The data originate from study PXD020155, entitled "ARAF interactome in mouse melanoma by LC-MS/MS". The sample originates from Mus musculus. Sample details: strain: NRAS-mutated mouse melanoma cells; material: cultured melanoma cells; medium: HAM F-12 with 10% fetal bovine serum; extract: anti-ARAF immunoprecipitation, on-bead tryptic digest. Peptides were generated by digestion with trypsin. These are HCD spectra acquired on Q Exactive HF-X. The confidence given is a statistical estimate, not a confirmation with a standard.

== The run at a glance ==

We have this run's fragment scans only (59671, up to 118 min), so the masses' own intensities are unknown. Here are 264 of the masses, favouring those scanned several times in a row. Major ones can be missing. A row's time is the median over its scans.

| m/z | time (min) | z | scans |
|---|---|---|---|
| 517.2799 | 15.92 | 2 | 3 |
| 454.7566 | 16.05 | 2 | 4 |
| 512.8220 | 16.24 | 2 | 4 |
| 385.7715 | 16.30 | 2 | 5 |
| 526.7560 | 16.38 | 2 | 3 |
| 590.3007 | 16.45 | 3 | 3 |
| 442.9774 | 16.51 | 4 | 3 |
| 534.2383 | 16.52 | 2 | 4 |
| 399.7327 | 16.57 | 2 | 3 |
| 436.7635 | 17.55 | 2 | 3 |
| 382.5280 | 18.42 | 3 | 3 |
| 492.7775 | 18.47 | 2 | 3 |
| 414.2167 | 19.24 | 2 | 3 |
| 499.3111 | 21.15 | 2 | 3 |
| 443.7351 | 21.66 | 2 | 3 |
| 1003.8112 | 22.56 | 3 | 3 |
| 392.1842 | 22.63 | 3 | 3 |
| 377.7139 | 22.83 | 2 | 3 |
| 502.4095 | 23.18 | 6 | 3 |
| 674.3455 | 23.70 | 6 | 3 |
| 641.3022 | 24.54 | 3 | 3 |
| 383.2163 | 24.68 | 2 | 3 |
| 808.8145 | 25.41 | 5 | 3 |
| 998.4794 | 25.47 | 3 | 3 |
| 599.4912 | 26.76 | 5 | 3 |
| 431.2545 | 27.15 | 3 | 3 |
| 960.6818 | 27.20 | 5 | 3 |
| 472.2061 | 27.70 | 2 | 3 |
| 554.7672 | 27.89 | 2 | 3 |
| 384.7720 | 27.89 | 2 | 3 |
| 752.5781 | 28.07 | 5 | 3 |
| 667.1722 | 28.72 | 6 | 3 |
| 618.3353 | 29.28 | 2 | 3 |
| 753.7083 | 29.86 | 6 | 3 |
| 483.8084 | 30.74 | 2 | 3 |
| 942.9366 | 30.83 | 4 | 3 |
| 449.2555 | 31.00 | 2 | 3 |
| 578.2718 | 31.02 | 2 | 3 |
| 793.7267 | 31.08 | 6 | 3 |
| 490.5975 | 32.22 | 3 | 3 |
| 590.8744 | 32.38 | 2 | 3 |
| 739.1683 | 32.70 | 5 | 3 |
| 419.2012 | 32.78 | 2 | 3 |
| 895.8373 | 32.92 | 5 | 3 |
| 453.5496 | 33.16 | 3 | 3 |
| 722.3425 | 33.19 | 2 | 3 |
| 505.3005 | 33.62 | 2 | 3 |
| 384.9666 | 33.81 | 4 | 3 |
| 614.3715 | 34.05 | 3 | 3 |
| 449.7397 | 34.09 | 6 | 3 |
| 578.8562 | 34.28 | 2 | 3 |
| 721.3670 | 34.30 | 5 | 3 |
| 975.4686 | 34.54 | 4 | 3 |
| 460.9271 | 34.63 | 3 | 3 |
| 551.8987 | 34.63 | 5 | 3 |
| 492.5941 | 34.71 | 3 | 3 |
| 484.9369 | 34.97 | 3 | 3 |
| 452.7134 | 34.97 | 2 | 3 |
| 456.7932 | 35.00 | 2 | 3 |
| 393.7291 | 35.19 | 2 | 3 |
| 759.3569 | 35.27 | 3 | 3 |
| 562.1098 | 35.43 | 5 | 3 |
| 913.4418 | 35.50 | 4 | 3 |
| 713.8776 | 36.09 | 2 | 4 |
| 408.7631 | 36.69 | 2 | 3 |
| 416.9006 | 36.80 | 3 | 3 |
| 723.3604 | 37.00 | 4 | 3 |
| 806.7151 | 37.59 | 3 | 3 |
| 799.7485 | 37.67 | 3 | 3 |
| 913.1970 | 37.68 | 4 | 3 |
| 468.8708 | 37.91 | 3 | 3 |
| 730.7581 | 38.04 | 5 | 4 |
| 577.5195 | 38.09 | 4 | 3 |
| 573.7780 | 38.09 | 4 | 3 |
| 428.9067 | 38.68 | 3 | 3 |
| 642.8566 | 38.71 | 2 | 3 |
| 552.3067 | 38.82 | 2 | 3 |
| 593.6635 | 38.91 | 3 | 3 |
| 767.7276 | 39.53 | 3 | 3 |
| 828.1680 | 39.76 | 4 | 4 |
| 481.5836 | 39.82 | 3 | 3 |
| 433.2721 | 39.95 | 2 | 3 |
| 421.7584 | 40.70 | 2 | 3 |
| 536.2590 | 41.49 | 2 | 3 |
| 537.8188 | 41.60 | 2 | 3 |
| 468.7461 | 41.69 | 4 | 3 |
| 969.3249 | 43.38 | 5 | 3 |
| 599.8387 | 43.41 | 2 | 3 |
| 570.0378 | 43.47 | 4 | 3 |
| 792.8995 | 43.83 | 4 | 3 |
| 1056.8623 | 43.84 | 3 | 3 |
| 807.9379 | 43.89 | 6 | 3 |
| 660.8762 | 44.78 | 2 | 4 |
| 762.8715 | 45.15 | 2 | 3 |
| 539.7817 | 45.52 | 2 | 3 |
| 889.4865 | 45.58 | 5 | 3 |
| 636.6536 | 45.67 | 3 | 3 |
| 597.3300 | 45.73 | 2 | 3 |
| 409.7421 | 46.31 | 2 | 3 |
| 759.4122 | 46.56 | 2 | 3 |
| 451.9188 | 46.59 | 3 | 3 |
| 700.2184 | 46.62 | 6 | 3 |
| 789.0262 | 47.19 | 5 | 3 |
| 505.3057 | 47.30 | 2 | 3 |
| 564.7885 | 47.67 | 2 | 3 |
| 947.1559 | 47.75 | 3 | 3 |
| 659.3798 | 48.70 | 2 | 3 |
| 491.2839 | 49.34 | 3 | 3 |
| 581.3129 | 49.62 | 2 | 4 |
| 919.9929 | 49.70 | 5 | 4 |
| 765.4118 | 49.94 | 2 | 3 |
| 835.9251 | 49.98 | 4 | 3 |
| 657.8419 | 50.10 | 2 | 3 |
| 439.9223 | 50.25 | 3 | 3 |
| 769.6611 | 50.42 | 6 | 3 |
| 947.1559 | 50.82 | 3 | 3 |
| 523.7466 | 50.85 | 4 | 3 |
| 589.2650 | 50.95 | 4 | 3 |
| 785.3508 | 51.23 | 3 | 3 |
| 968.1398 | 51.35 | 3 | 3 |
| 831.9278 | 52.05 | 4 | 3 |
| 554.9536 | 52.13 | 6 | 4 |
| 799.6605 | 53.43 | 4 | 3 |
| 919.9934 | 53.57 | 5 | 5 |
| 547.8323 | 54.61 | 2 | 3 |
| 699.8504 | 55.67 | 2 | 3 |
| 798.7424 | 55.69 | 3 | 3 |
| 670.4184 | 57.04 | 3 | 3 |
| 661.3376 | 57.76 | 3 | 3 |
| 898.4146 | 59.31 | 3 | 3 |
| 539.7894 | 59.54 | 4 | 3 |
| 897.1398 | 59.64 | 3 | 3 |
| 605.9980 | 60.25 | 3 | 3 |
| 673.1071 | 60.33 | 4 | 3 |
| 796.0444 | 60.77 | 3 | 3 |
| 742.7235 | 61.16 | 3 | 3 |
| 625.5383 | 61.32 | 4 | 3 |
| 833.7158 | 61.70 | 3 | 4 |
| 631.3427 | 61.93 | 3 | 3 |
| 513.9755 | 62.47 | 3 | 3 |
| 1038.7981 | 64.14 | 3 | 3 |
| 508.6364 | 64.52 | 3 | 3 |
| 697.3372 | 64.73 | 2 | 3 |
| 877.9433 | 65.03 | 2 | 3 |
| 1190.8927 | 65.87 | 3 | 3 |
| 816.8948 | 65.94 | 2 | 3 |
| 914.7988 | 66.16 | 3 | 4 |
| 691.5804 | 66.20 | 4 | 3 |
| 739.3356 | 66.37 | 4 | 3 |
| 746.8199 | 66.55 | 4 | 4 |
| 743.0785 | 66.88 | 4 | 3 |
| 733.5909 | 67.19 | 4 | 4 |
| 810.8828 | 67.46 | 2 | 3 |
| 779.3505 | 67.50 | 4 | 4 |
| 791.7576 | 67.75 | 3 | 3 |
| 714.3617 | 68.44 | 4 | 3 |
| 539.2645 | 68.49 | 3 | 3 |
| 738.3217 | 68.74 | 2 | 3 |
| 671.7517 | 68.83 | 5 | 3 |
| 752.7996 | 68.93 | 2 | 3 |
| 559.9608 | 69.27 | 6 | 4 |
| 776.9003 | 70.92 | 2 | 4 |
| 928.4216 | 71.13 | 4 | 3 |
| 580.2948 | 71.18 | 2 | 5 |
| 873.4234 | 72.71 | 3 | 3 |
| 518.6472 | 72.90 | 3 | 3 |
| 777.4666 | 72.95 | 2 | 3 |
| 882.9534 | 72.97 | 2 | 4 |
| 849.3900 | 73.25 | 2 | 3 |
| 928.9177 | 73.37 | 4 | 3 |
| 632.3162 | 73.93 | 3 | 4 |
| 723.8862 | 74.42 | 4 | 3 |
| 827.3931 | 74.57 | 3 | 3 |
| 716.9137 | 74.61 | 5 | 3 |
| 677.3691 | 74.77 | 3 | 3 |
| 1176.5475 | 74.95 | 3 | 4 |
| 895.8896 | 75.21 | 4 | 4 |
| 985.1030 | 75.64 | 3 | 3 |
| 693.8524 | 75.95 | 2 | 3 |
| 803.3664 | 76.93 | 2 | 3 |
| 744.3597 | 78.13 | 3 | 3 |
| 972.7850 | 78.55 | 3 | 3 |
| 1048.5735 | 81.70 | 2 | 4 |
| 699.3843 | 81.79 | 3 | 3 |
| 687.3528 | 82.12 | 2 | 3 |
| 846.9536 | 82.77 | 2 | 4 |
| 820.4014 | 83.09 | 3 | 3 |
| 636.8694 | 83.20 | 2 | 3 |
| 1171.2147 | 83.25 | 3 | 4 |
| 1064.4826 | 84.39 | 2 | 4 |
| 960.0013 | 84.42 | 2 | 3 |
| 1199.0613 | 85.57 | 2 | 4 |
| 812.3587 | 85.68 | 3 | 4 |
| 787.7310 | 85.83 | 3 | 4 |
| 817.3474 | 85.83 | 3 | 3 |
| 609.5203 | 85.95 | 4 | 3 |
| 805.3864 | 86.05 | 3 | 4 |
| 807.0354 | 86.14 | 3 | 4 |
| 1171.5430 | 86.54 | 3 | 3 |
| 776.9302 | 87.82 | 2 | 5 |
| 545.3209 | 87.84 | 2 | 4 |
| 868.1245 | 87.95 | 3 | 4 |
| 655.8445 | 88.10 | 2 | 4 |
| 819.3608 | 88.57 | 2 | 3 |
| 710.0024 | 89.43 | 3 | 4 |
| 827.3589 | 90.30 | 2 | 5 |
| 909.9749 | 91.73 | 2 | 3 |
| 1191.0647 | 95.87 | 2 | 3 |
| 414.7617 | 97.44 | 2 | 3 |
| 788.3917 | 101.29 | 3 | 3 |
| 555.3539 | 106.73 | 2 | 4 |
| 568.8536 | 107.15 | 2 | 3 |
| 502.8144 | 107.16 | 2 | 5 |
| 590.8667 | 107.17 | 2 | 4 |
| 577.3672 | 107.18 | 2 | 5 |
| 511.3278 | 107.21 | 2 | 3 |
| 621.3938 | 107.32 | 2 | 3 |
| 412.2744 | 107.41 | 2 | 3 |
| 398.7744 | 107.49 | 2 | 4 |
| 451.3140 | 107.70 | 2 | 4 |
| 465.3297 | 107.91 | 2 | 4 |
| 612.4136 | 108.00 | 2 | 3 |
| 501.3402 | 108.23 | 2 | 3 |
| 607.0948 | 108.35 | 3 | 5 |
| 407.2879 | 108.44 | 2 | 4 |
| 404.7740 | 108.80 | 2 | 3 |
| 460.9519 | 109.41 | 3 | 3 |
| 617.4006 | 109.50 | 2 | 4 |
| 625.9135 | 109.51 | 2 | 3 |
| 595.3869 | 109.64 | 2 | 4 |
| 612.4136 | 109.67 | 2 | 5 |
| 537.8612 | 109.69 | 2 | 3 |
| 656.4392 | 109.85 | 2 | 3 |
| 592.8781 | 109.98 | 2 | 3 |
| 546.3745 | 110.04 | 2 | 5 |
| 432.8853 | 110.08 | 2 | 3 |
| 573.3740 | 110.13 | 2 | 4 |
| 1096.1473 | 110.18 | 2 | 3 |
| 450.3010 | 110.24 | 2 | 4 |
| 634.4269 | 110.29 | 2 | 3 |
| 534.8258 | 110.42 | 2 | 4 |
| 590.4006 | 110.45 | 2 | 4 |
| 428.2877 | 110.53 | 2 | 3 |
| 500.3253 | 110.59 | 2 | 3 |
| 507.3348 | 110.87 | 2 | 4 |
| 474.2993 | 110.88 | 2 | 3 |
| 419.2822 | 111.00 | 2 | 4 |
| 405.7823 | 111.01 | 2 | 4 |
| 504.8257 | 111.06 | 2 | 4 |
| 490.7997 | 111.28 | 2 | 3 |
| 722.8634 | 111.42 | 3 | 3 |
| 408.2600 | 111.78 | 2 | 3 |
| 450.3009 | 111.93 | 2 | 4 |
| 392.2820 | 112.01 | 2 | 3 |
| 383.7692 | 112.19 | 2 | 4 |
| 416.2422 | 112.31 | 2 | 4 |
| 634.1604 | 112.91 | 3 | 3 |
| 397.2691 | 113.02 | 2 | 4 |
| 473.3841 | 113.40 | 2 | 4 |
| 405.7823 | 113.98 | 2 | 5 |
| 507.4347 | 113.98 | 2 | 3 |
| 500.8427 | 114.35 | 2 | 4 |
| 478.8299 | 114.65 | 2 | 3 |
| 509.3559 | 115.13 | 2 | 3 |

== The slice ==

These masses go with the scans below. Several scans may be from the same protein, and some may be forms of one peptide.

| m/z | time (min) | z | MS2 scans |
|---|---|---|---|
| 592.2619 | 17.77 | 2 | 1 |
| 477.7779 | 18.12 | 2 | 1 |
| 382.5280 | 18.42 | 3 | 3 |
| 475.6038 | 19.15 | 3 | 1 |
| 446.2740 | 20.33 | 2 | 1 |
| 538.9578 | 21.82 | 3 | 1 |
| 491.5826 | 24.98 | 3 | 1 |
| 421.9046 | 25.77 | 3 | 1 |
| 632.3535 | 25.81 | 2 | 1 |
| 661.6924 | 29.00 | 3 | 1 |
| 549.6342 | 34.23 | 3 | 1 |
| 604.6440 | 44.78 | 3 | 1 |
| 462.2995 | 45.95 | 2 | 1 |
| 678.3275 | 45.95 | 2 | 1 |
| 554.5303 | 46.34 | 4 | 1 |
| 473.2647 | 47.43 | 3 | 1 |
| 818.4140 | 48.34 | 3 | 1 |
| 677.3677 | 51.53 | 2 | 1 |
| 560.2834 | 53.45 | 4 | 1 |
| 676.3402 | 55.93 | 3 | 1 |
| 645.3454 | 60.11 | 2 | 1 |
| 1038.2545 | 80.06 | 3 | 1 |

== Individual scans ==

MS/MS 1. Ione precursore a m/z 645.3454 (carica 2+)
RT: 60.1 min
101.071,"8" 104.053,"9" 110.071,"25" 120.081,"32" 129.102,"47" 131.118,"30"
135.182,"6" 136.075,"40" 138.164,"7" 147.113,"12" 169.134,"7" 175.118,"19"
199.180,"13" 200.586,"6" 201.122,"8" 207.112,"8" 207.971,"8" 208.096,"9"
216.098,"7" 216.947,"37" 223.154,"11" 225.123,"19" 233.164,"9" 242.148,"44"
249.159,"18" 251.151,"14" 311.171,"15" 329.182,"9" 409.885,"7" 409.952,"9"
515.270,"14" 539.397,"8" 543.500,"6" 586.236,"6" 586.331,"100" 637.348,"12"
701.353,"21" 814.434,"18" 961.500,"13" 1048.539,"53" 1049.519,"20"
Leading candidate: LQSFLDPNVTR, near certain
From: Formin-like protein 3 (Fmnl3, Q6ZPF4)
Ions assigned:
175.12: y1
586.33: y5
701.35: y6
814.43: y7
961.50: y8
1048.54: y9
242.15: b2
329.18: b3
225.12: b2-NH3
311.17: b3-H2O
201.12: VT internal
216.10: QS internal
101.07: immonium Q
120.08: immonium F

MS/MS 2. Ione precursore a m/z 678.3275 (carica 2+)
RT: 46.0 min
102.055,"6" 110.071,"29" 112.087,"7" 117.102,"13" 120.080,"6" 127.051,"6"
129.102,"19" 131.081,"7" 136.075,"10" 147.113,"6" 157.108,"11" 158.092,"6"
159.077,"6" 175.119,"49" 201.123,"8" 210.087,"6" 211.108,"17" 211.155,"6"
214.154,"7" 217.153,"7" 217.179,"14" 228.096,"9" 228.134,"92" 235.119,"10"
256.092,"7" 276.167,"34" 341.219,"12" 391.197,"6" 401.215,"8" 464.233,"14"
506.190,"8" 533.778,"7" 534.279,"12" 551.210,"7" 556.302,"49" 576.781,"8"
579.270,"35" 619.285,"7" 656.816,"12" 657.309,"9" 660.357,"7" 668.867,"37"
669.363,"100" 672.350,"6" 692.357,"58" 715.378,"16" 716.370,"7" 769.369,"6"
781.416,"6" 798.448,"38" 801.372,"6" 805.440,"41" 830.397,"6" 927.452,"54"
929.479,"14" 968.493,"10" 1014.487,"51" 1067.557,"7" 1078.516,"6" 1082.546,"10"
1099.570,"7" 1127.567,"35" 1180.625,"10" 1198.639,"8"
Leading candidate: GSENYILSTDTR, near certain
From: Transcription initiation factor TFIID subunit 4B (Taf4b, G5E8Z2)
Ions assigned:
175.12: y1
276.17: y2
391.20: y3
579.27: y5
692.36: y6
805.44: y7
1082.55: y9
551.21: b5
157.11: y1-H2O
158.09: y1-NH3
127.05: b2-H2O
256.09: b3-H2O
102.06: immonium E
112.09: immonium R-NH3
136.08: immonium Y
Apparently also in the isolation window: VQISPDSGGLPER [z=2] - b2 228.13, b3 341.22, y3 401.22, y7 715.38, y8 830.40, y9 927.45, y10 1014.49, y11 1127.57

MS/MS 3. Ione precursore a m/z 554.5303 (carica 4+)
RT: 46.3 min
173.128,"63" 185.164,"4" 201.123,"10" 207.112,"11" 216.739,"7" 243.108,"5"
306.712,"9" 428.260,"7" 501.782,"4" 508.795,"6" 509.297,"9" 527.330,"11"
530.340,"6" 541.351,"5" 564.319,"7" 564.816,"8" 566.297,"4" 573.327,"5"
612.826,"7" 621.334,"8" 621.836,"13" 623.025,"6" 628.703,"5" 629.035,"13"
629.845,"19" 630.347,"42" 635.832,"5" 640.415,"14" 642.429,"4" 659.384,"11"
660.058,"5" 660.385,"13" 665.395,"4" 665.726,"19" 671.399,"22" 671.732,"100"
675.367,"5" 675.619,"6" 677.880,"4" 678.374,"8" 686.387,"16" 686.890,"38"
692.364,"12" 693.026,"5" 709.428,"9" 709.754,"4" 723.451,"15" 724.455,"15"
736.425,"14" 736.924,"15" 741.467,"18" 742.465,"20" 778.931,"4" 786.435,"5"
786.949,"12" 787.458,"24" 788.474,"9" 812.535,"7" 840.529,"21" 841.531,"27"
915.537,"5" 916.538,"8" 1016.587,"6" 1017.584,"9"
Leading candidate: SFVTRVSVGEFSAEGEGNSKK, toss-up
From: Double-stranded RNA-binding protein Staufen homolog 2 (Stau2, Q8CJ67), if the peptide is right
Ions assigned:
207.11: a2

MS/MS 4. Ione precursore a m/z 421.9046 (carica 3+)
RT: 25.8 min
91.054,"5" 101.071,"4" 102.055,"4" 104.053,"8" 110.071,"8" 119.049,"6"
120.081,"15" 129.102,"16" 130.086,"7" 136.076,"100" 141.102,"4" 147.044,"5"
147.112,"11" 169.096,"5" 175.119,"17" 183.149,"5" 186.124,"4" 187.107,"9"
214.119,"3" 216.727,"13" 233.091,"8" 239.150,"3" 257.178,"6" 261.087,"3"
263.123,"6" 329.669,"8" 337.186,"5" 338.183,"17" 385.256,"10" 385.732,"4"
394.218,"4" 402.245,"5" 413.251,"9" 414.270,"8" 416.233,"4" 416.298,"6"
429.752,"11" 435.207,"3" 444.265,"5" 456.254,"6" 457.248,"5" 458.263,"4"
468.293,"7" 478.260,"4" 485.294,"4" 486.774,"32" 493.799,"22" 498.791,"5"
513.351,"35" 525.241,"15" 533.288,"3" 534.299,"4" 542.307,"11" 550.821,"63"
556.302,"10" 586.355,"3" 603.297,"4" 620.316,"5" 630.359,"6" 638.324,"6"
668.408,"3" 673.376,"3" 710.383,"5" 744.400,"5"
Leading candidate: YNVRSMPIRK, near certain
From: Large ribosomal subunit protein uL24 (Rpl26, P61255)
Ions assigned:
147.11: y1
416.30: y3
513.35: y4
257.18: y4(2+)
444.27: y7(2+)
493.80: y8(2+)
550.82: y9(2+)
620.32: b5
129.10: y1-H2O
130.09: y1-NH3
542.31: y9-NH3(2+)
261.09: b2-NH3
186.12: NV-CO internal
214.12: NV internal
457.25: NVRS internal
104.05: immonium M
136.08: immonium Y

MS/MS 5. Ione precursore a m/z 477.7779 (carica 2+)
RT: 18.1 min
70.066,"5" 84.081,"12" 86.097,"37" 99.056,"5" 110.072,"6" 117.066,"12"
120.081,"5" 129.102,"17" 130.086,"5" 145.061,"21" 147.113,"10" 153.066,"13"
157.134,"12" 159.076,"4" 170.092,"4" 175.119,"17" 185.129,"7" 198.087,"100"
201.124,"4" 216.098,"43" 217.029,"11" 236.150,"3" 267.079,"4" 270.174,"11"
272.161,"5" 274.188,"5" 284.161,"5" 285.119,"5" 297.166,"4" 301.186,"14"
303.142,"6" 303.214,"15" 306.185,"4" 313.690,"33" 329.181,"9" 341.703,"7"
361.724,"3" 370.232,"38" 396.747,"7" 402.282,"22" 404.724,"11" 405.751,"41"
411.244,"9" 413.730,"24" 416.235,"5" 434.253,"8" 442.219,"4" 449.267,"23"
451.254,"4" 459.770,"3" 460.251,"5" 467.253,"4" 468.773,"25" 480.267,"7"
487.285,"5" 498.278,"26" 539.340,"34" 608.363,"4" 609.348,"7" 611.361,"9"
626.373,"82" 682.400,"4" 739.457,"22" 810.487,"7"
Leading candidate: GSALSHVRK, near certain
From: Protein LSM12 (Lsm12, Q9D0R8)
Ions assigned:
147.11: y1
303.21: y2
402.28: y3
539.34: y4
270.17: y4(2+)
626.37: y5
313.69: y5(2+)
739.46: y6
370.23: y6(2+)
810.49: y7
405.75: y7(2+)
449.27: y8(2+)
145.06: b2
216.10: b3
329.18: b4
404.72: b8(2+)
129.10: y1-H2O
130.09: y1-NH3
608.36: y5-H2O
609.35: y5-NH3
396.75: y7-H2O(2+)
198.09: b3-H2O
117.07: a2
301.19: a4
468.77: precursor-H2O(2+)
157.13: AL-CO internal
159.08: SA internal
185.13: AL internal
201.12: LS internal
272.16: SAL internal
480.27: SHVR internal
84.08: immonium K-NH3
86.10: immonium L/I
110.07: immonium H

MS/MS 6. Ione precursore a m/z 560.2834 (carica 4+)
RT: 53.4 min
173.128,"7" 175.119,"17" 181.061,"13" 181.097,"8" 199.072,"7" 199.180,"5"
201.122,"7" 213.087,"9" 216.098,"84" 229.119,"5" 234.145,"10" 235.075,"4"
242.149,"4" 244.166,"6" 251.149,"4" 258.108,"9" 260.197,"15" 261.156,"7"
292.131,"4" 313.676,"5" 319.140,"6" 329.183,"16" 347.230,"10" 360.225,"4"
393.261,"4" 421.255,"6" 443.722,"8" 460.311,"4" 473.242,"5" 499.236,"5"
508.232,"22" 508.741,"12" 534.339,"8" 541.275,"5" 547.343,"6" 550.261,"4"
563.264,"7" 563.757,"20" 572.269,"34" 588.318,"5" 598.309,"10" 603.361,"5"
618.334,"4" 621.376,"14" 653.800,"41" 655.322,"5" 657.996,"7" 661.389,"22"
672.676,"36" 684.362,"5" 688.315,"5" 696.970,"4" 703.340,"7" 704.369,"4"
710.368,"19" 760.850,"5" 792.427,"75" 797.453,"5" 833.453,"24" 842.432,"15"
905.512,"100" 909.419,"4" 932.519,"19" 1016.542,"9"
Leading candidate: GILHLSPDVYQEMEASRHR, near certain
From: Double-stranded RNA-binding protein Staufen homolog 2 (Stau2, Q8CJ67)
Ions assigned:
175.12: y1
313.68: y5(2+)
443.72: y7(2+)
572.27: y9(2+)
653.80: y10(2+)
703.34: y11(2+)
760.85: y12(2+)
421.26: b4
534.34: b5
621.38: b6
833.45: b8
932.52: b9
499.24: y8-H2O(2+)
563.26: y9-H2O(2+)
563.76: y9-NH3(2+)
603.36: b6-H2O
393.26: a4
Apparently also in the isolation window: SQIMNSLLSK [z=2] - b2 216.10, y2 234.15, b3 329.18, y3 347.23, y4 460.31, y5 547.34, y6 661.39, y7 792.43, y8 905.51

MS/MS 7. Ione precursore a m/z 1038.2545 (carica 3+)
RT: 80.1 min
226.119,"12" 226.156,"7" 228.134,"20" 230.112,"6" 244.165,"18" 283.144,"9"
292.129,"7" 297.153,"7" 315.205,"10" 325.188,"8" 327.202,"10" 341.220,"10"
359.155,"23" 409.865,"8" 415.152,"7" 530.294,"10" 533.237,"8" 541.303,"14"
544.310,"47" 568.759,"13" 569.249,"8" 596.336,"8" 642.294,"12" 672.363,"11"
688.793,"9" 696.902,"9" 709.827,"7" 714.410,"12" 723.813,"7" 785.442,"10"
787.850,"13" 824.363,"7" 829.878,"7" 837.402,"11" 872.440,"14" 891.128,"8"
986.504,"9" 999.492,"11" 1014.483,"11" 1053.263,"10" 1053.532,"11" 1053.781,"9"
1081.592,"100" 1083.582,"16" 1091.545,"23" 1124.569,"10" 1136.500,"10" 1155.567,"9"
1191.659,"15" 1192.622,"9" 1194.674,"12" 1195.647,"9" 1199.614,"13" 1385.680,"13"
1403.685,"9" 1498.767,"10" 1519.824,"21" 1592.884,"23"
Leading candidate: ADKPAIGTPVQIVTQPSTLLPQAAGIPQTAK selected as M+1, very likely
From: Transcription initiation factor TFIID subunit 4B (Taf4b, G5E8Z2)
Ions assigned:
544.31: y5
714.41: y7
785.44: y8
1081.59: y11
541.30: y11(2+)
1194.67: y12
1592.88: y16
596.34: b6
1191.66: b12
1519.82: b15
297.15: b3-H2O

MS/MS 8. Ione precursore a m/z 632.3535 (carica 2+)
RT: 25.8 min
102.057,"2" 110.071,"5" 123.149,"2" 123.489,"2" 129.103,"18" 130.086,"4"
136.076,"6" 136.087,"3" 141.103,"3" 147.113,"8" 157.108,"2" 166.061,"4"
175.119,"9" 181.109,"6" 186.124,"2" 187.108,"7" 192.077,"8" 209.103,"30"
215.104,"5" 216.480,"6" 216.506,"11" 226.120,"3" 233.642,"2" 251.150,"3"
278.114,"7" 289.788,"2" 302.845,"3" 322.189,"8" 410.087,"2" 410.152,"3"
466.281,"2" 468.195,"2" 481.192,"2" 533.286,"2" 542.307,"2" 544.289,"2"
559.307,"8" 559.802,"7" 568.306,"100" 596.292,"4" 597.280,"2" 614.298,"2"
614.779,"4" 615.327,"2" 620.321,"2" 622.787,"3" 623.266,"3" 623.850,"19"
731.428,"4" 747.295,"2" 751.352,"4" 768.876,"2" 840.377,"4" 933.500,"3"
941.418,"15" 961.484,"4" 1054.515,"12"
Leading candidate: YNVRSMPIRK, near certain
From: Large ribosomal subunit protein uL24 (Rpl26, P61255)
Ions assigned:
147.11: y1
731.43: y6
278.11: b2
533.29: b4
620.32: b5
751.35: b6
961.48: b8
559.31: b9(2+)
129.10: y1-H2O
130.09: y1-NH3
542.31: y9-NH3(2+)
933.50: a8
623.85: precursor-NH3(2+)
136.08: immonium Y

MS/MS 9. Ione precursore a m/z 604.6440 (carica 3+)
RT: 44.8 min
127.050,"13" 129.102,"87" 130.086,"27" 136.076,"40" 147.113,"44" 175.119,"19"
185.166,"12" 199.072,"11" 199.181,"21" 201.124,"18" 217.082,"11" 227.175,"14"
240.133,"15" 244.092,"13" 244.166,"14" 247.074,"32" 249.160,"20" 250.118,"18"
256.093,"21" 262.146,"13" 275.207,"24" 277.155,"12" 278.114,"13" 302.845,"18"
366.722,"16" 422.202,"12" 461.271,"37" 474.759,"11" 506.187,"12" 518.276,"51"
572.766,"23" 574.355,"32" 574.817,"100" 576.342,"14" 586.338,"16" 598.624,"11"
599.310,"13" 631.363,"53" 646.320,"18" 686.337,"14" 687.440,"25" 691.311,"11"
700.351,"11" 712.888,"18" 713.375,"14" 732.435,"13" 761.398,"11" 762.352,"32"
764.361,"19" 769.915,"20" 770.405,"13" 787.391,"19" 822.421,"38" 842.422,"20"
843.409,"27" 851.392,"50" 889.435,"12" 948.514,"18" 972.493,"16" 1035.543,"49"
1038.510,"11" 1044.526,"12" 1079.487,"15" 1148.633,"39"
Compared with scan 2, the neutral mass is about 456.27 Da heavier. Moved by the same mass: scan 2's y2 to 732.44 (y6 here), y5 to 1035.54 (y9 here), y6 to 1148.63 (y10 here).
Leading candidate: GSENYILSTDTRSQLK, near certain
From: Transcription initiation factor TFIID subunit 4B (Taf4b, G5E8Z2)
Ions assigned:
147.11: y1
732.44: y6
366.72: y6(2+)
948.51: y8
474.76: y8(2+)
1035.54: y9
518.28: y9(2+)
1148.63: y10
574.82: y10(2+)
631.36: y11(2+)
712.89: y12(2+)
769.92: y13(2+)
129.10: y1-H2O
130.09: y1-NH3
761.40: y13-NH3(2+)
127.05: b2-H2O
256.09: b3-H2O
136.08: immonium Y

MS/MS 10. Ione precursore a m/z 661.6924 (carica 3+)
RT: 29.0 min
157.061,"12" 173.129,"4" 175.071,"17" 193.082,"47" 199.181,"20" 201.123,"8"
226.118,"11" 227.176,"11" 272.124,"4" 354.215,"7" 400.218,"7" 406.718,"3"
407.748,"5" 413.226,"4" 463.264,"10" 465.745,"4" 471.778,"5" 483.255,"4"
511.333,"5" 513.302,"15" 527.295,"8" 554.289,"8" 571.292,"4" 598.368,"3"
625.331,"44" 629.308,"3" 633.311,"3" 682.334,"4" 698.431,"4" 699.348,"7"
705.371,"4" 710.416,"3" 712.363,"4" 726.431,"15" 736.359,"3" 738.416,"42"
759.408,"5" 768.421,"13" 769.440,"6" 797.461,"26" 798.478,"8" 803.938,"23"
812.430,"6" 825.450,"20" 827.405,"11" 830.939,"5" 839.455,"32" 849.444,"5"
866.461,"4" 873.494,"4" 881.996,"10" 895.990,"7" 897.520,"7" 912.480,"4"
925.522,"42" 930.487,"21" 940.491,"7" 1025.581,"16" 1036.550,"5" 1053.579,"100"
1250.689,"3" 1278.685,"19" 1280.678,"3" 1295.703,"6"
Leading candidate: ILQRSQAQQPQKEAALSS, near certain
From: Protein LSM12 (Lsm12, Q9D0R8)
Ions assigned:
193.08: y2
705.37: y7
930.49: y9
465.75: y9(2+)
227.18: b2
511.33: b4
598.37: b5
726.43: b6
797.46: b7
925.52: b8
463.26: b8(2+)
1053.58: b9
527.30: b9(2+)
1278.69: b11
768.42: b13(2+)
803.94: b14(2+)
839.46: b15(2+)
895.99: b16(2+)
175.07: y2-H2O
912.48: y9-H2O
1036.55: b9-NH3
759.41: b13-H2O(2+)
830.94: b15-NH3(2+)
199.18: a2
698.43: a6
1025.58: a9
1250.69: a11
173.13: LS-CO internal
201.12: LS internal
226.12: QP internal
272.12: EAA internal
354.22: PQK internal
400.22: KEAA internal
483.26: PQKE internal
554.29: PQKEA internal
625.33: PQKEAA internal

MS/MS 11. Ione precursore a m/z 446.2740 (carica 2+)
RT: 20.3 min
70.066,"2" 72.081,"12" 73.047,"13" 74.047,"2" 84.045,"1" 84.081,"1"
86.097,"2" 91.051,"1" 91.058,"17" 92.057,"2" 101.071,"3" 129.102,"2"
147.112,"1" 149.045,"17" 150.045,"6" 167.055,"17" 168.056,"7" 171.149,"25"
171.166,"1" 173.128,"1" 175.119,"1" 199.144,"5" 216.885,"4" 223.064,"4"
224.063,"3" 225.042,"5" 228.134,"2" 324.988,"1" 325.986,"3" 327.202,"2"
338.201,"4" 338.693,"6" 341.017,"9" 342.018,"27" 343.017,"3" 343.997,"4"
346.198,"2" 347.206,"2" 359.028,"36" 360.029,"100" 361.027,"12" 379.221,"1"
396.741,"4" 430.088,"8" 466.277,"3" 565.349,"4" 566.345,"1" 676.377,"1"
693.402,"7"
Leading candidate: VVQVYRK, near certain
From: Large ribosomal subunit protein uL24 (Rpl26, P61255) (or a close relative)
Ions assigned:
147.11: y1
466.28: y3
565.35: y4
693.40: y5
347.21: y5(2+)
396.74: y6(2+)
199.14: b2
327.20: b3
129.10: y1-H2O
676.38: y5-NH3
338.69: y5-NH3(2+)
171.15: a2
72.08: immonium V
84.05: immonium Q-NH3
84.08: immonium K-NH3
101.07: immonium Q

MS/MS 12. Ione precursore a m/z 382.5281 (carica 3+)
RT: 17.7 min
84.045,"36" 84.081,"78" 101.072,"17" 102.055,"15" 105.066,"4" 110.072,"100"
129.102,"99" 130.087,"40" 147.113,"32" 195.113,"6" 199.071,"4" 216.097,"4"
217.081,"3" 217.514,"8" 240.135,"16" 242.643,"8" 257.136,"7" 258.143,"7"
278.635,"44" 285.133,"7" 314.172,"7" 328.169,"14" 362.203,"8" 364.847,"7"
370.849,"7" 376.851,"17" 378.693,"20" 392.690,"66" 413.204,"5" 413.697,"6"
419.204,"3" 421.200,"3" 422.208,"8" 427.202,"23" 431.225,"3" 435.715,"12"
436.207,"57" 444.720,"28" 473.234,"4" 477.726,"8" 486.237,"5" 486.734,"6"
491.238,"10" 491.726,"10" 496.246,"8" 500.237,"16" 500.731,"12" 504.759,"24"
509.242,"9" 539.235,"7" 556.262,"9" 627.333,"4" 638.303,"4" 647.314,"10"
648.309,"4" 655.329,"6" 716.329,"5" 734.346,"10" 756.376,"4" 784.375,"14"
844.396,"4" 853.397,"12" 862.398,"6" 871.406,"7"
Leading candidate: HFRDVESQK, near certain
From: Protein LSM12 (Lsm12, Q9D0R8)
Ions assigned:
147.11: y1
362.20: y3
431.23: y7(2+)
504.76: y8(2+)
285.13: b2
556.26: b4
278.64: b4(2+)
655.33: b5
328.17: b5(2+)
784.38: b6
392.69: b6(2+)
871.41: b7
436.21: b7(2+)
500.24: b8(2+)
129.10: y1-H2O
130.09: y1-NH3
258.14: y2-NH3
473.23: y4-H2O
496.25: y8-NH3(2+)
539.24: b4-NH3
638.30: b5-NH3
853.40: b7-H2O
427.20: b7-H2O(2+)
491.73: b8-NH3(2+)
257.14: a2
627.33: a5
756.38: a6
376.85: precursor-NH3(3+)
199.07: ES-H2O internal
216.10: SQ internal
217.08: ES internal
419.20: FRD internal
84.05: immonium E-H2O
84.08: immonium K-NH3
101.07: immonium Q
102.06: immonium E
110.07: immonium H

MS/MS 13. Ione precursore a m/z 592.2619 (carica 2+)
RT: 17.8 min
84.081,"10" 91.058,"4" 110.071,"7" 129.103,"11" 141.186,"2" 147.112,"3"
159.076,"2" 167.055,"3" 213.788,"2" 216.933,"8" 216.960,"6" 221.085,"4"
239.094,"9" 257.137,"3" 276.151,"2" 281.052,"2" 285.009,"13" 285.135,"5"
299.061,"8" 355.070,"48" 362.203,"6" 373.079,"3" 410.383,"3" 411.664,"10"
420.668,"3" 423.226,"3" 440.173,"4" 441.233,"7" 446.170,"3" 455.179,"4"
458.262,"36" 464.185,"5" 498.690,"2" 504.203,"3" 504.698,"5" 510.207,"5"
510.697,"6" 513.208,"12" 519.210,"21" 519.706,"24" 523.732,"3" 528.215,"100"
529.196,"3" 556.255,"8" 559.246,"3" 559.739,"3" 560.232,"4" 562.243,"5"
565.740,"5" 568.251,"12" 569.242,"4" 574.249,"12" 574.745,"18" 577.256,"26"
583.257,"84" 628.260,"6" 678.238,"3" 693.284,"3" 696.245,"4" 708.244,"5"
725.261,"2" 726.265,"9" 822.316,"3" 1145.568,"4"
Against scan 12, the neutral mass is about 37.95 Da heavier. Recurring here: that scan's b2, b4, y1 and y3. Moved by the same mass, divided by the ion's charge: scan 12's b6 to 822.32, b6(2+) to 411.66, b7(2+) to 455.18, b8(2+) to 519.21, y8(2+) to 523.73.
Leading candidate: HFRDVESQK plus a calcium ion in place of two protons (+37.947 Da), site not determined, very likely
From: Protein LSM12 (Lsm12, Q9D0R8)
Ions assigned:
147.11: y1
362.20: y3
529.20: y4
628.26: y5
523.73: y8(2+)
285.14: b2
441.23: b3
556.26: b4
822.32: b6
411.66: b6(2+)
455.18: b7(2+)
519.21: b8(2+)
129.10: y1-H2O
726.27: y6-NH3
423.23: b3-H2O
446.17: b7-H2O(2+)
510.21: b8-H2O(2+)
510.70: b8-NH3(2+)
257.14: a2
583.26: precursor-H2O(2+)
84.08: immonium K-NH3
110.07: immonium H

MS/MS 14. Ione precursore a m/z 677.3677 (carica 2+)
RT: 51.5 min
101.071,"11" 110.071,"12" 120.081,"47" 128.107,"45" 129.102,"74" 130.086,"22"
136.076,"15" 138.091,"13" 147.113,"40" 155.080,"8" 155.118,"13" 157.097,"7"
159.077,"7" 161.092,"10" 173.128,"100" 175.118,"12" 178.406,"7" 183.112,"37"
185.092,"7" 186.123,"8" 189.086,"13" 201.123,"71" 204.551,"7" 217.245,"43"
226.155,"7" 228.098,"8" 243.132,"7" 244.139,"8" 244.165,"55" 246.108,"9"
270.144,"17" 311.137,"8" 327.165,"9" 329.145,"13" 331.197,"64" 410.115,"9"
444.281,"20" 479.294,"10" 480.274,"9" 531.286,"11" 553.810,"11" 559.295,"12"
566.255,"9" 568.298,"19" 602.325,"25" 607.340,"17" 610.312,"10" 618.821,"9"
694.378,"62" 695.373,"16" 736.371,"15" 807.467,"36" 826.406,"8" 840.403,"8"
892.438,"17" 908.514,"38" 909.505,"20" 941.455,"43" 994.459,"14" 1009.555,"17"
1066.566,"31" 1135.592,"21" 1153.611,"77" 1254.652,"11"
Leading candidate: VTSGTTLSYLSPK, near certain
From: Double-stranded RNA-binding protein Staufen homolog 2 (Stau2, Q8CJ67)
Ions assigned:
147.11: y1
244.17: y2
331.20: y3
444.28: y4
607.34: y5
694.38: y6
807.47: y7
908.51: y8
1009.56: y9
1066.57: y10
1153.61: y11
1254.65: y12
201.12: b2
129.10: y1-H2O
130.09: y1-NH3
226.16: y2-H2O
1135.59: y11-H2O
568.30: y11-H2O(2+)
618.82: y12-H2O(2+)
183.11: b2-H2O
270.14: b3-H2O
327.17: b4-H2O
892.44: b9-H2O
173.13: a2
157.10: SP-CO internal
159.08: GT internal
161.09: TS-CO internal
185.09: SP internal
189.09: TS internal
228.10: TSG-H2O internal
246.11: TSG internal
136.08: immonium Y

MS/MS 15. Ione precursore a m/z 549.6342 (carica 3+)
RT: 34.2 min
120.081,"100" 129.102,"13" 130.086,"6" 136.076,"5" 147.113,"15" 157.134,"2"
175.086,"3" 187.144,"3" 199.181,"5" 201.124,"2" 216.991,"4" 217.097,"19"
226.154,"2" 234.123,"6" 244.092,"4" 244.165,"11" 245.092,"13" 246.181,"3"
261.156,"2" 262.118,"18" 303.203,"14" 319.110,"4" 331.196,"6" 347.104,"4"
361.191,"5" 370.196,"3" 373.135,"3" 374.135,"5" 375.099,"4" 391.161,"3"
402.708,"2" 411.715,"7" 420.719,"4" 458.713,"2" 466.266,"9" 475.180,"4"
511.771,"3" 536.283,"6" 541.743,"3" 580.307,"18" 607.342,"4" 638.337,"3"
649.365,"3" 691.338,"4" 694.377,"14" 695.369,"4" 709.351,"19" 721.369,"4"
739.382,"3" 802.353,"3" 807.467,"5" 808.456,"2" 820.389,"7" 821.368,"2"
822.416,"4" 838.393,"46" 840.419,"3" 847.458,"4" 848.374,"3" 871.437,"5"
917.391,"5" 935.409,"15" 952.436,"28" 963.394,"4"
Compared with scan 14, the neutral mass is about 293.16 Da heavier. Recurring here: scan 14's y1, y2, y3, y5, y6 and y7.
Leading candidate: HRVTSGTTLSYLSPK, near certain
From: Double-stranded RNA-binding protein Staufen homolog 2 (Stau2, Q8CJ67)
Ions assigned:
147.11: y1
244.17: y2
331.20: y3
607.34: y5
694.38: y6
807.47: y7
638.34: b6
739.38: b7
370.20: b7(2+)
420.72: b8(2+)
129.10: y1-H2O
130.09: y1-NH3
226.15: y2-H2O
721.37: b7-H2O
361.19: b7-H2O(2+)
822.42: b8-H2O
411.72: b8-H2O(2+)
511.77: b10-H2O(2+)
136.08: immonium Y
Apparently also in the isolation window: FNEENYGVK [z=2] - y2 246.18, b2 262.12, y3 303.20, b3 391.16, y4 466.27, y5 580.31, y6 709.35, y7 838.39, y8 952.44

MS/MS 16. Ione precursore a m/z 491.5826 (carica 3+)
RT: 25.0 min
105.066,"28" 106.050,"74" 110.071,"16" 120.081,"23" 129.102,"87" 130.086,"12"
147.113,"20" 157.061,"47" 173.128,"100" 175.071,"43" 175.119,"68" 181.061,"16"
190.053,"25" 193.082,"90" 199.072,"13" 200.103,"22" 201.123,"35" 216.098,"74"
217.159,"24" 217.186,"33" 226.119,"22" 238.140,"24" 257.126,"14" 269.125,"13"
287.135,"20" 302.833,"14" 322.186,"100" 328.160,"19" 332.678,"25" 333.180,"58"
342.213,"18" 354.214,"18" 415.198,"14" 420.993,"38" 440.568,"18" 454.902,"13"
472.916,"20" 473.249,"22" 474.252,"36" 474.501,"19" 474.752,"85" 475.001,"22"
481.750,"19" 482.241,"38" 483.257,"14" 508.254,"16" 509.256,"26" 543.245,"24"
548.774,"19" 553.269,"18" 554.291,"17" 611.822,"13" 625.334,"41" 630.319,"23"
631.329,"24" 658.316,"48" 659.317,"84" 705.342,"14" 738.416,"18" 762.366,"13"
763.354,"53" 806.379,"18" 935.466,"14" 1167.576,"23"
Relative to scan 10, the neutral mass is about 510.33 Da lighter. The peaks in common include scan 10's y2. Shifted by that mass, divided by the ion's charge: scan 10's b6 to 216.10 (b2 here), b7 to 287.14 (b3 here), b8 to 415.20 (b4 here), b14(2+) to 548.77 (b10(2+) here).
Leading candidate: SQAQQPQKEAALSS, near certain
From: Protein LSM12 (Lsm12, Q9D0R8)
Ions assigned:
106.05: y1
193.08: y2
216.10: b2
287.14: b3
415.20: b4
548.77: b10(2+)
1167.58: b11
175.07: y2-H2O
199.07: b2-NH3
269.13: b3-H2O

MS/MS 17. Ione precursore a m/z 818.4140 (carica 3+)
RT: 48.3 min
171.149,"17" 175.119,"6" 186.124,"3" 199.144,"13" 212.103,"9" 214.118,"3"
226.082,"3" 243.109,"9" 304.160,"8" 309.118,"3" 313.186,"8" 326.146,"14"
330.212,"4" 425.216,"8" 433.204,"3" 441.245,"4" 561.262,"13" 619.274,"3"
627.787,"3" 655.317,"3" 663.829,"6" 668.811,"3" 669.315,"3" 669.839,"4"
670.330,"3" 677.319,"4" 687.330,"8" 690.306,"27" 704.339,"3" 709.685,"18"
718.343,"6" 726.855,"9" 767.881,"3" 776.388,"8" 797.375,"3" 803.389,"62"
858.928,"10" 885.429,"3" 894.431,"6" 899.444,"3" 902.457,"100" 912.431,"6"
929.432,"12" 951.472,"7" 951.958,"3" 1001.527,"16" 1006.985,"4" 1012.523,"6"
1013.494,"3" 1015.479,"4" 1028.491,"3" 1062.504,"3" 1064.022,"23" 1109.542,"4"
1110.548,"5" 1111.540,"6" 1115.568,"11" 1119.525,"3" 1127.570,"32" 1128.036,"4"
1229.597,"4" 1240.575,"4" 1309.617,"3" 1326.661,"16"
Leading candidate: VVNQGTGKDLDPNNVVIEQEER, near certain
From: Zinc finger CCHC domain-containing protein 17 (Zcchc17, Q9ESX4)
Ions assigned:
175.12: y1
304.16: y2
433.20: y3
561.26: y4
690.31: y5
803.39: y6
902.46: y7
1001.53: y8
1115.57: y9
1229.60: y10
1326.66: y11
663.83: y11(2+)
1006.99: y18(2+)
1128.04: y20(2+)
199.14: b2
313.19: b3
441.25: b4
1127.57: b11
669.84: b13(2+)
726.86: b14(2+)
776.39: b15(2+)
885.43: y7-NH3
655.32: y11-NH3(2+)
1062.50: y19-NH3(2+)
1119.53: y20-NH3(2+)
1109.54: b11-H2O
1110.55: b11-NH3
718.34: b14-NH3(2+)
767.88: b15-NH3(2+)
171.15: a2
186.12: GK internal
212.10: PN internal
214.12: VN internal
243.11: NQ internal
326.15: PNN internal
425.22: PNNV internal

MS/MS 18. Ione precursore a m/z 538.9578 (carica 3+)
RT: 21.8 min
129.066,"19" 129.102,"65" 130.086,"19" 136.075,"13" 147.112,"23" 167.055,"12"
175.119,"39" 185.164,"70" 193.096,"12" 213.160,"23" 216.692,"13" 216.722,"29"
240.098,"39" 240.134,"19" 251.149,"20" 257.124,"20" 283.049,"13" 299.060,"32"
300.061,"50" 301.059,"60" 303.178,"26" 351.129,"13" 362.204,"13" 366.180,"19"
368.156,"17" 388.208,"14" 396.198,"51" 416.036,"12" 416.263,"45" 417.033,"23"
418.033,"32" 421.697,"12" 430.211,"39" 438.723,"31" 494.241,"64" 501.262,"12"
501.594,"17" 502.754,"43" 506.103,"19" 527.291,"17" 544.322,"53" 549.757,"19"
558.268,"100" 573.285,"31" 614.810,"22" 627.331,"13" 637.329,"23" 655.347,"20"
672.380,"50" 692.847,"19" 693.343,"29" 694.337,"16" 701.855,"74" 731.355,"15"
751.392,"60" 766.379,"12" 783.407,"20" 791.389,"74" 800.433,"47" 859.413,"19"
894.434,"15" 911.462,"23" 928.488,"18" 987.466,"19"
Compared with scan 12, the neutral mass is about 469.29 Da heavier. The peaks in common include that scan's y1 and y3. Shifted by that mass, divided by the ion's charge: that scan's b6(2+) to 627.33 (b10(2+) here).
Leading candidate: IVEKHFRDVESQK, near certain
From: Protein LSM12 (Lsm12, Q9D0R8)
Ions assigned:
147.11: y1
362.20: y3
573.29: y9(2+)
637.33: y10(2+)
701.86: y11(2+)
751.39: y12(2+)
501.26: y12(3+)
213.16: b2
627.33: b10(2+)
129.10: y1-H2O
130.09: y1-NH3
692.85: y11-H2O(2+)
693.34: y11-NH3(2+)
185.16: a2
501.59: y12(3+) iso1
Apparently also in the isolation window: LHHQSQQQQIQQQQLQR [z=4] - y1 175.12, b2 251.15, y2 303.18, b3 388.21, y3 416.26, y4 544.32, y5 672.38, b6 731.36, y6 800.43, b7 859.41, y7 928.49, b8 987.47

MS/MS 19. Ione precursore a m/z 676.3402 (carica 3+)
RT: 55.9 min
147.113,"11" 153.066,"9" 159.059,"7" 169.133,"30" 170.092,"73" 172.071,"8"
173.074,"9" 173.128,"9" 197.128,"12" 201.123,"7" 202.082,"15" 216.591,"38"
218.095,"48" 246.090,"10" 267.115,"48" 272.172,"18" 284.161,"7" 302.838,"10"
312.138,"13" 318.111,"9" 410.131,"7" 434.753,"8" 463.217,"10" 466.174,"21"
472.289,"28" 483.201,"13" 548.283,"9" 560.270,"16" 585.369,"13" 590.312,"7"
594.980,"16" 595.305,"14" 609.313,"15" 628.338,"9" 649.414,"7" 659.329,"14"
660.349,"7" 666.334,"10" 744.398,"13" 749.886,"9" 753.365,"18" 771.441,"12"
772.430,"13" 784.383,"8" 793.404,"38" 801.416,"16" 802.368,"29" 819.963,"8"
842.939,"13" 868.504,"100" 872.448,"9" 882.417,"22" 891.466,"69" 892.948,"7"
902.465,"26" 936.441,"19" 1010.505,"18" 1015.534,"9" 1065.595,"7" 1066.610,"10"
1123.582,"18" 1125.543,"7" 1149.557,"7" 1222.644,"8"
Leading candidate: NMPVSFEVIKESGPPHMK, near certain
From: Double-stranded RNA-binding protein Staufen homolog 2 (Stau2, Q8CJ67)
Ions assigned:
147.11: y1
609.31: y5
666.33: y6
753.37: y7
882.42: y8
1010.51: y9
1123.58: y10
1222.64: y11
749.89: y13(2+)
793.40: y14(2+)
842.94: y15(2+)
891.47: y16(2+)
246.09: b2
218.10: a2
284.16: PVS internal
463.22: VSFE internal
560.27: PVSFE internal

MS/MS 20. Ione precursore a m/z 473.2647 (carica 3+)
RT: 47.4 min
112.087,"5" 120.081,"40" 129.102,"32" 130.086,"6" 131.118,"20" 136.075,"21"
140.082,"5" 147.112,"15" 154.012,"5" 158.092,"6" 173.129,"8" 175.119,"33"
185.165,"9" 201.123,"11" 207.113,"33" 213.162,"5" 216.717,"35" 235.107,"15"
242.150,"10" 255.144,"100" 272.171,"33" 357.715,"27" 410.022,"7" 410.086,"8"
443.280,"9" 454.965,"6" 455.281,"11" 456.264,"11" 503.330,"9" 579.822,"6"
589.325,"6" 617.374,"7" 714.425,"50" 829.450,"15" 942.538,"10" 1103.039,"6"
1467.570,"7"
Against scan 1, this peptide measures about 128.10 Da heavier. Recurring here: that scan's b2. Moved by the same mass: that scan's y5 to 714.43 (y6 here), y6 to 829.45 (y7 here), y7 to 942.54 (y8 here).
Leading candidate: LQSFLDPNVTRK, near certain
From: Formin-like protein 3 (Fmnl3, Q6ZPF4)
Ions assigned:
147.11: y1
503.33: y4
617.37: y5
714.43: y6
357.72: y6(2+)
829.45: y7
942.54: y8
242.15: b2
589.33: b5
129.10: y1-H2O
130.09: y1-NH3
579.82: y10-H2O(2+)
112.09: immonium R-NH3
120.08: immonium F

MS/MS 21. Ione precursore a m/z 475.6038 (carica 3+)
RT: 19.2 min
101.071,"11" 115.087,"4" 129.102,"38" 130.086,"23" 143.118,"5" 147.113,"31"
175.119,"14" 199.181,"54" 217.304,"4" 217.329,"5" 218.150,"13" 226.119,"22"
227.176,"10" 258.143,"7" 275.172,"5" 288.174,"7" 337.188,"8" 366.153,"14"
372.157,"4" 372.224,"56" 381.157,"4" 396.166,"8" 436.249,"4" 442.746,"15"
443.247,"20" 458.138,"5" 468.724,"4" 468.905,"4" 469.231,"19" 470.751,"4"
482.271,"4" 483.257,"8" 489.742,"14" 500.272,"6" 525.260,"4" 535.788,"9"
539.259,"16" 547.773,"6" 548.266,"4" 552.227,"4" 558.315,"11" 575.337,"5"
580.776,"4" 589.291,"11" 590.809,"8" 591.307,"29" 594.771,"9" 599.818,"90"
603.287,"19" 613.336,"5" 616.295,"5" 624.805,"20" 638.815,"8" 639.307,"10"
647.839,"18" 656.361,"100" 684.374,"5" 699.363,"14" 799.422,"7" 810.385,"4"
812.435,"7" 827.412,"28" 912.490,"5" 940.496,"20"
Leading candidate: ILQRSQAQQPQK, near certain
From: Protein LSM12 (Lsm12, Q9D0R8)
Ions assigned:
147.11: y1
275.17: y2
372.22: y3
535.79: y9(2+)
599.82: y10(2+)
656.36: y11(2+)
227.18: b2
129.10: y1-H2O
130.09: y1-NH3
258.14: y2-NH3
482.27: y4-H2O
483.26: y4-NH3
590.81: y10-H2O(2+)
591.31: y10-NH3(2+)
199.18: a2
226.12: QP internal
101.07: immonium Q

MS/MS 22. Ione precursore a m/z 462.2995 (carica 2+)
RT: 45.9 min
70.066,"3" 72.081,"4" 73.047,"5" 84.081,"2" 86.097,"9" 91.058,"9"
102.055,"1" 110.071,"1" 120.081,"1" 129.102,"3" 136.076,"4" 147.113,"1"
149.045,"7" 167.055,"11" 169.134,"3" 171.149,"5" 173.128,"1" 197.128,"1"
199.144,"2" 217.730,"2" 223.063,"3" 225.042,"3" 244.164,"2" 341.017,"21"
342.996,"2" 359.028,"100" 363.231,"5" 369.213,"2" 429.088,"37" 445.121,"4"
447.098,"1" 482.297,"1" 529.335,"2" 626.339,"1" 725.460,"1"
Leading candidate: VVPVTALPK, very likely
From: Transcription initiation factor TFIID subunit 4B (Taf4b, G5E8Z2)
Ions assigned:
147.11: y1
244.16: y2
529.34: y5
725.46: y7
363.23: y7(2+)
199.14: b2
129.10: y1-H2O
171.15: a2
70.07: immonium P
72.08: immonium V
84.08: immonium K-NH3
86.10: immonium L/I

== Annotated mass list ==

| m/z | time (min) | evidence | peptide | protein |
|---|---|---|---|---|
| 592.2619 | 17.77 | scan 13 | HFRDVESQK + a calcium ion in place of two protons (+37.947 Da) (site open) | Lsm12 |
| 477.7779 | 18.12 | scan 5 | GSALSHVRK | Lsm12 |
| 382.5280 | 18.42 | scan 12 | HFRDVESQK | Lsm12 |
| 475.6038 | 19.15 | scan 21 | ILQRSQAQQPQK | Lsm12 |
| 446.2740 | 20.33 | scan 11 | VVQVYRK | Rpl26 (or a close relative) |
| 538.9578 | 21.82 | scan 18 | IVEKHFRDVESQK | Lsm12 |
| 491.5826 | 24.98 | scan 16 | SQAQQPQKEAALSS | Lsm12 |
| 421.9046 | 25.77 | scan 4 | YNVRSMPIRK | Rpl26 |
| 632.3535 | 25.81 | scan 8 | YNVRSMPIRK | Rpl26 |
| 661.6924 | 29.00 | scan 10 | ILQRSQAQQPQKEAALSS | Lsm12 |
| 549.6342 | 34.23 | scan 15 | HRVTSGTTLSYLSPK | Stau2 |
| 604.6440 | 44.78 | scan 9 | GSENYILSTDTRSQLK | Taf4b |
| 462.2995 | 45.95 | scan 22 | VVPVTALPK | Taf4b |
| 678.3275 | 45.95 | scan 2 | GSENYILSTDTR | Taf4b |
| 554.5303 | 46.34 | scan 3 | SFVTRVSVGEFSAEGEGNSKK (uncertain) | Stau2, if the peptide is right |
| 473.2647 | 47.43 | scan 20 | LQSFLDPNVTRK | Fmnl3 |
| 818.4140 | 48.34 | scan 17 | VVNQGTGKDLDPNNVVIEQEER | Zcchc17 |
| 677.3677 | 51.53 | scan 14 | VTSGTTLSYLSPK | Stau2 |
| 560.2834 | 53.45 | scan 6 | GILHLSPDVYQEMEASRHR | Stau2 |
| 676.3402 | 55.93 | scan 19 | NMPVSFEVIKESGPPHMK | Stau2 |
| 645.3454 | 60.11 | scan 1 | LQSFLDPNVTR | Fmnl3 |
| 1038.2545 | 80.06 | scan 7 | ADKPAIGTPVQIVTQPSTLLPQAAGIPQTAK selected as M+1 | Taf4b |

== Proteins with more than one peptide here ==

- Scans 1 and 20: 2 peptides of Formin-like protein 3 (Fmnl3, Q6ZPF4). These scans cover residues 86-97 of its 1028 residues.
- Scans 2, 7, 9 and 22: 4 peptides of Transcription initiation factor TFIID subunit 4B (Taf4b, G5E8Z2). These scans cover residues 73-81, 489-519 and 701-716 of its 850 residues.
- Scans 4, 8 and 11: 2 peptides of Large ribosomal subunit protein uL24 (Rpl26, P61255). These scans cover residues 42-51 and 70-76 of its 145 residues. 1 of the peptides could also come from a close relative.
- Scans 5, 10, 12, 13, 16, 18 and 21: 6 peptides of Protein LSM12 (Lsm12, Q9D0R8). These scans cover residues 156-195 of its 195 residues.
- Scans 6, 14, 15 and 19: 4 peptides of Double-stranded RNA-binding protein Staufen homolog 2 (Stau2, Q8CJ67). These scans cover residues 220-237 and 411-442 of its 570 residues. Scan 3 may belong here too.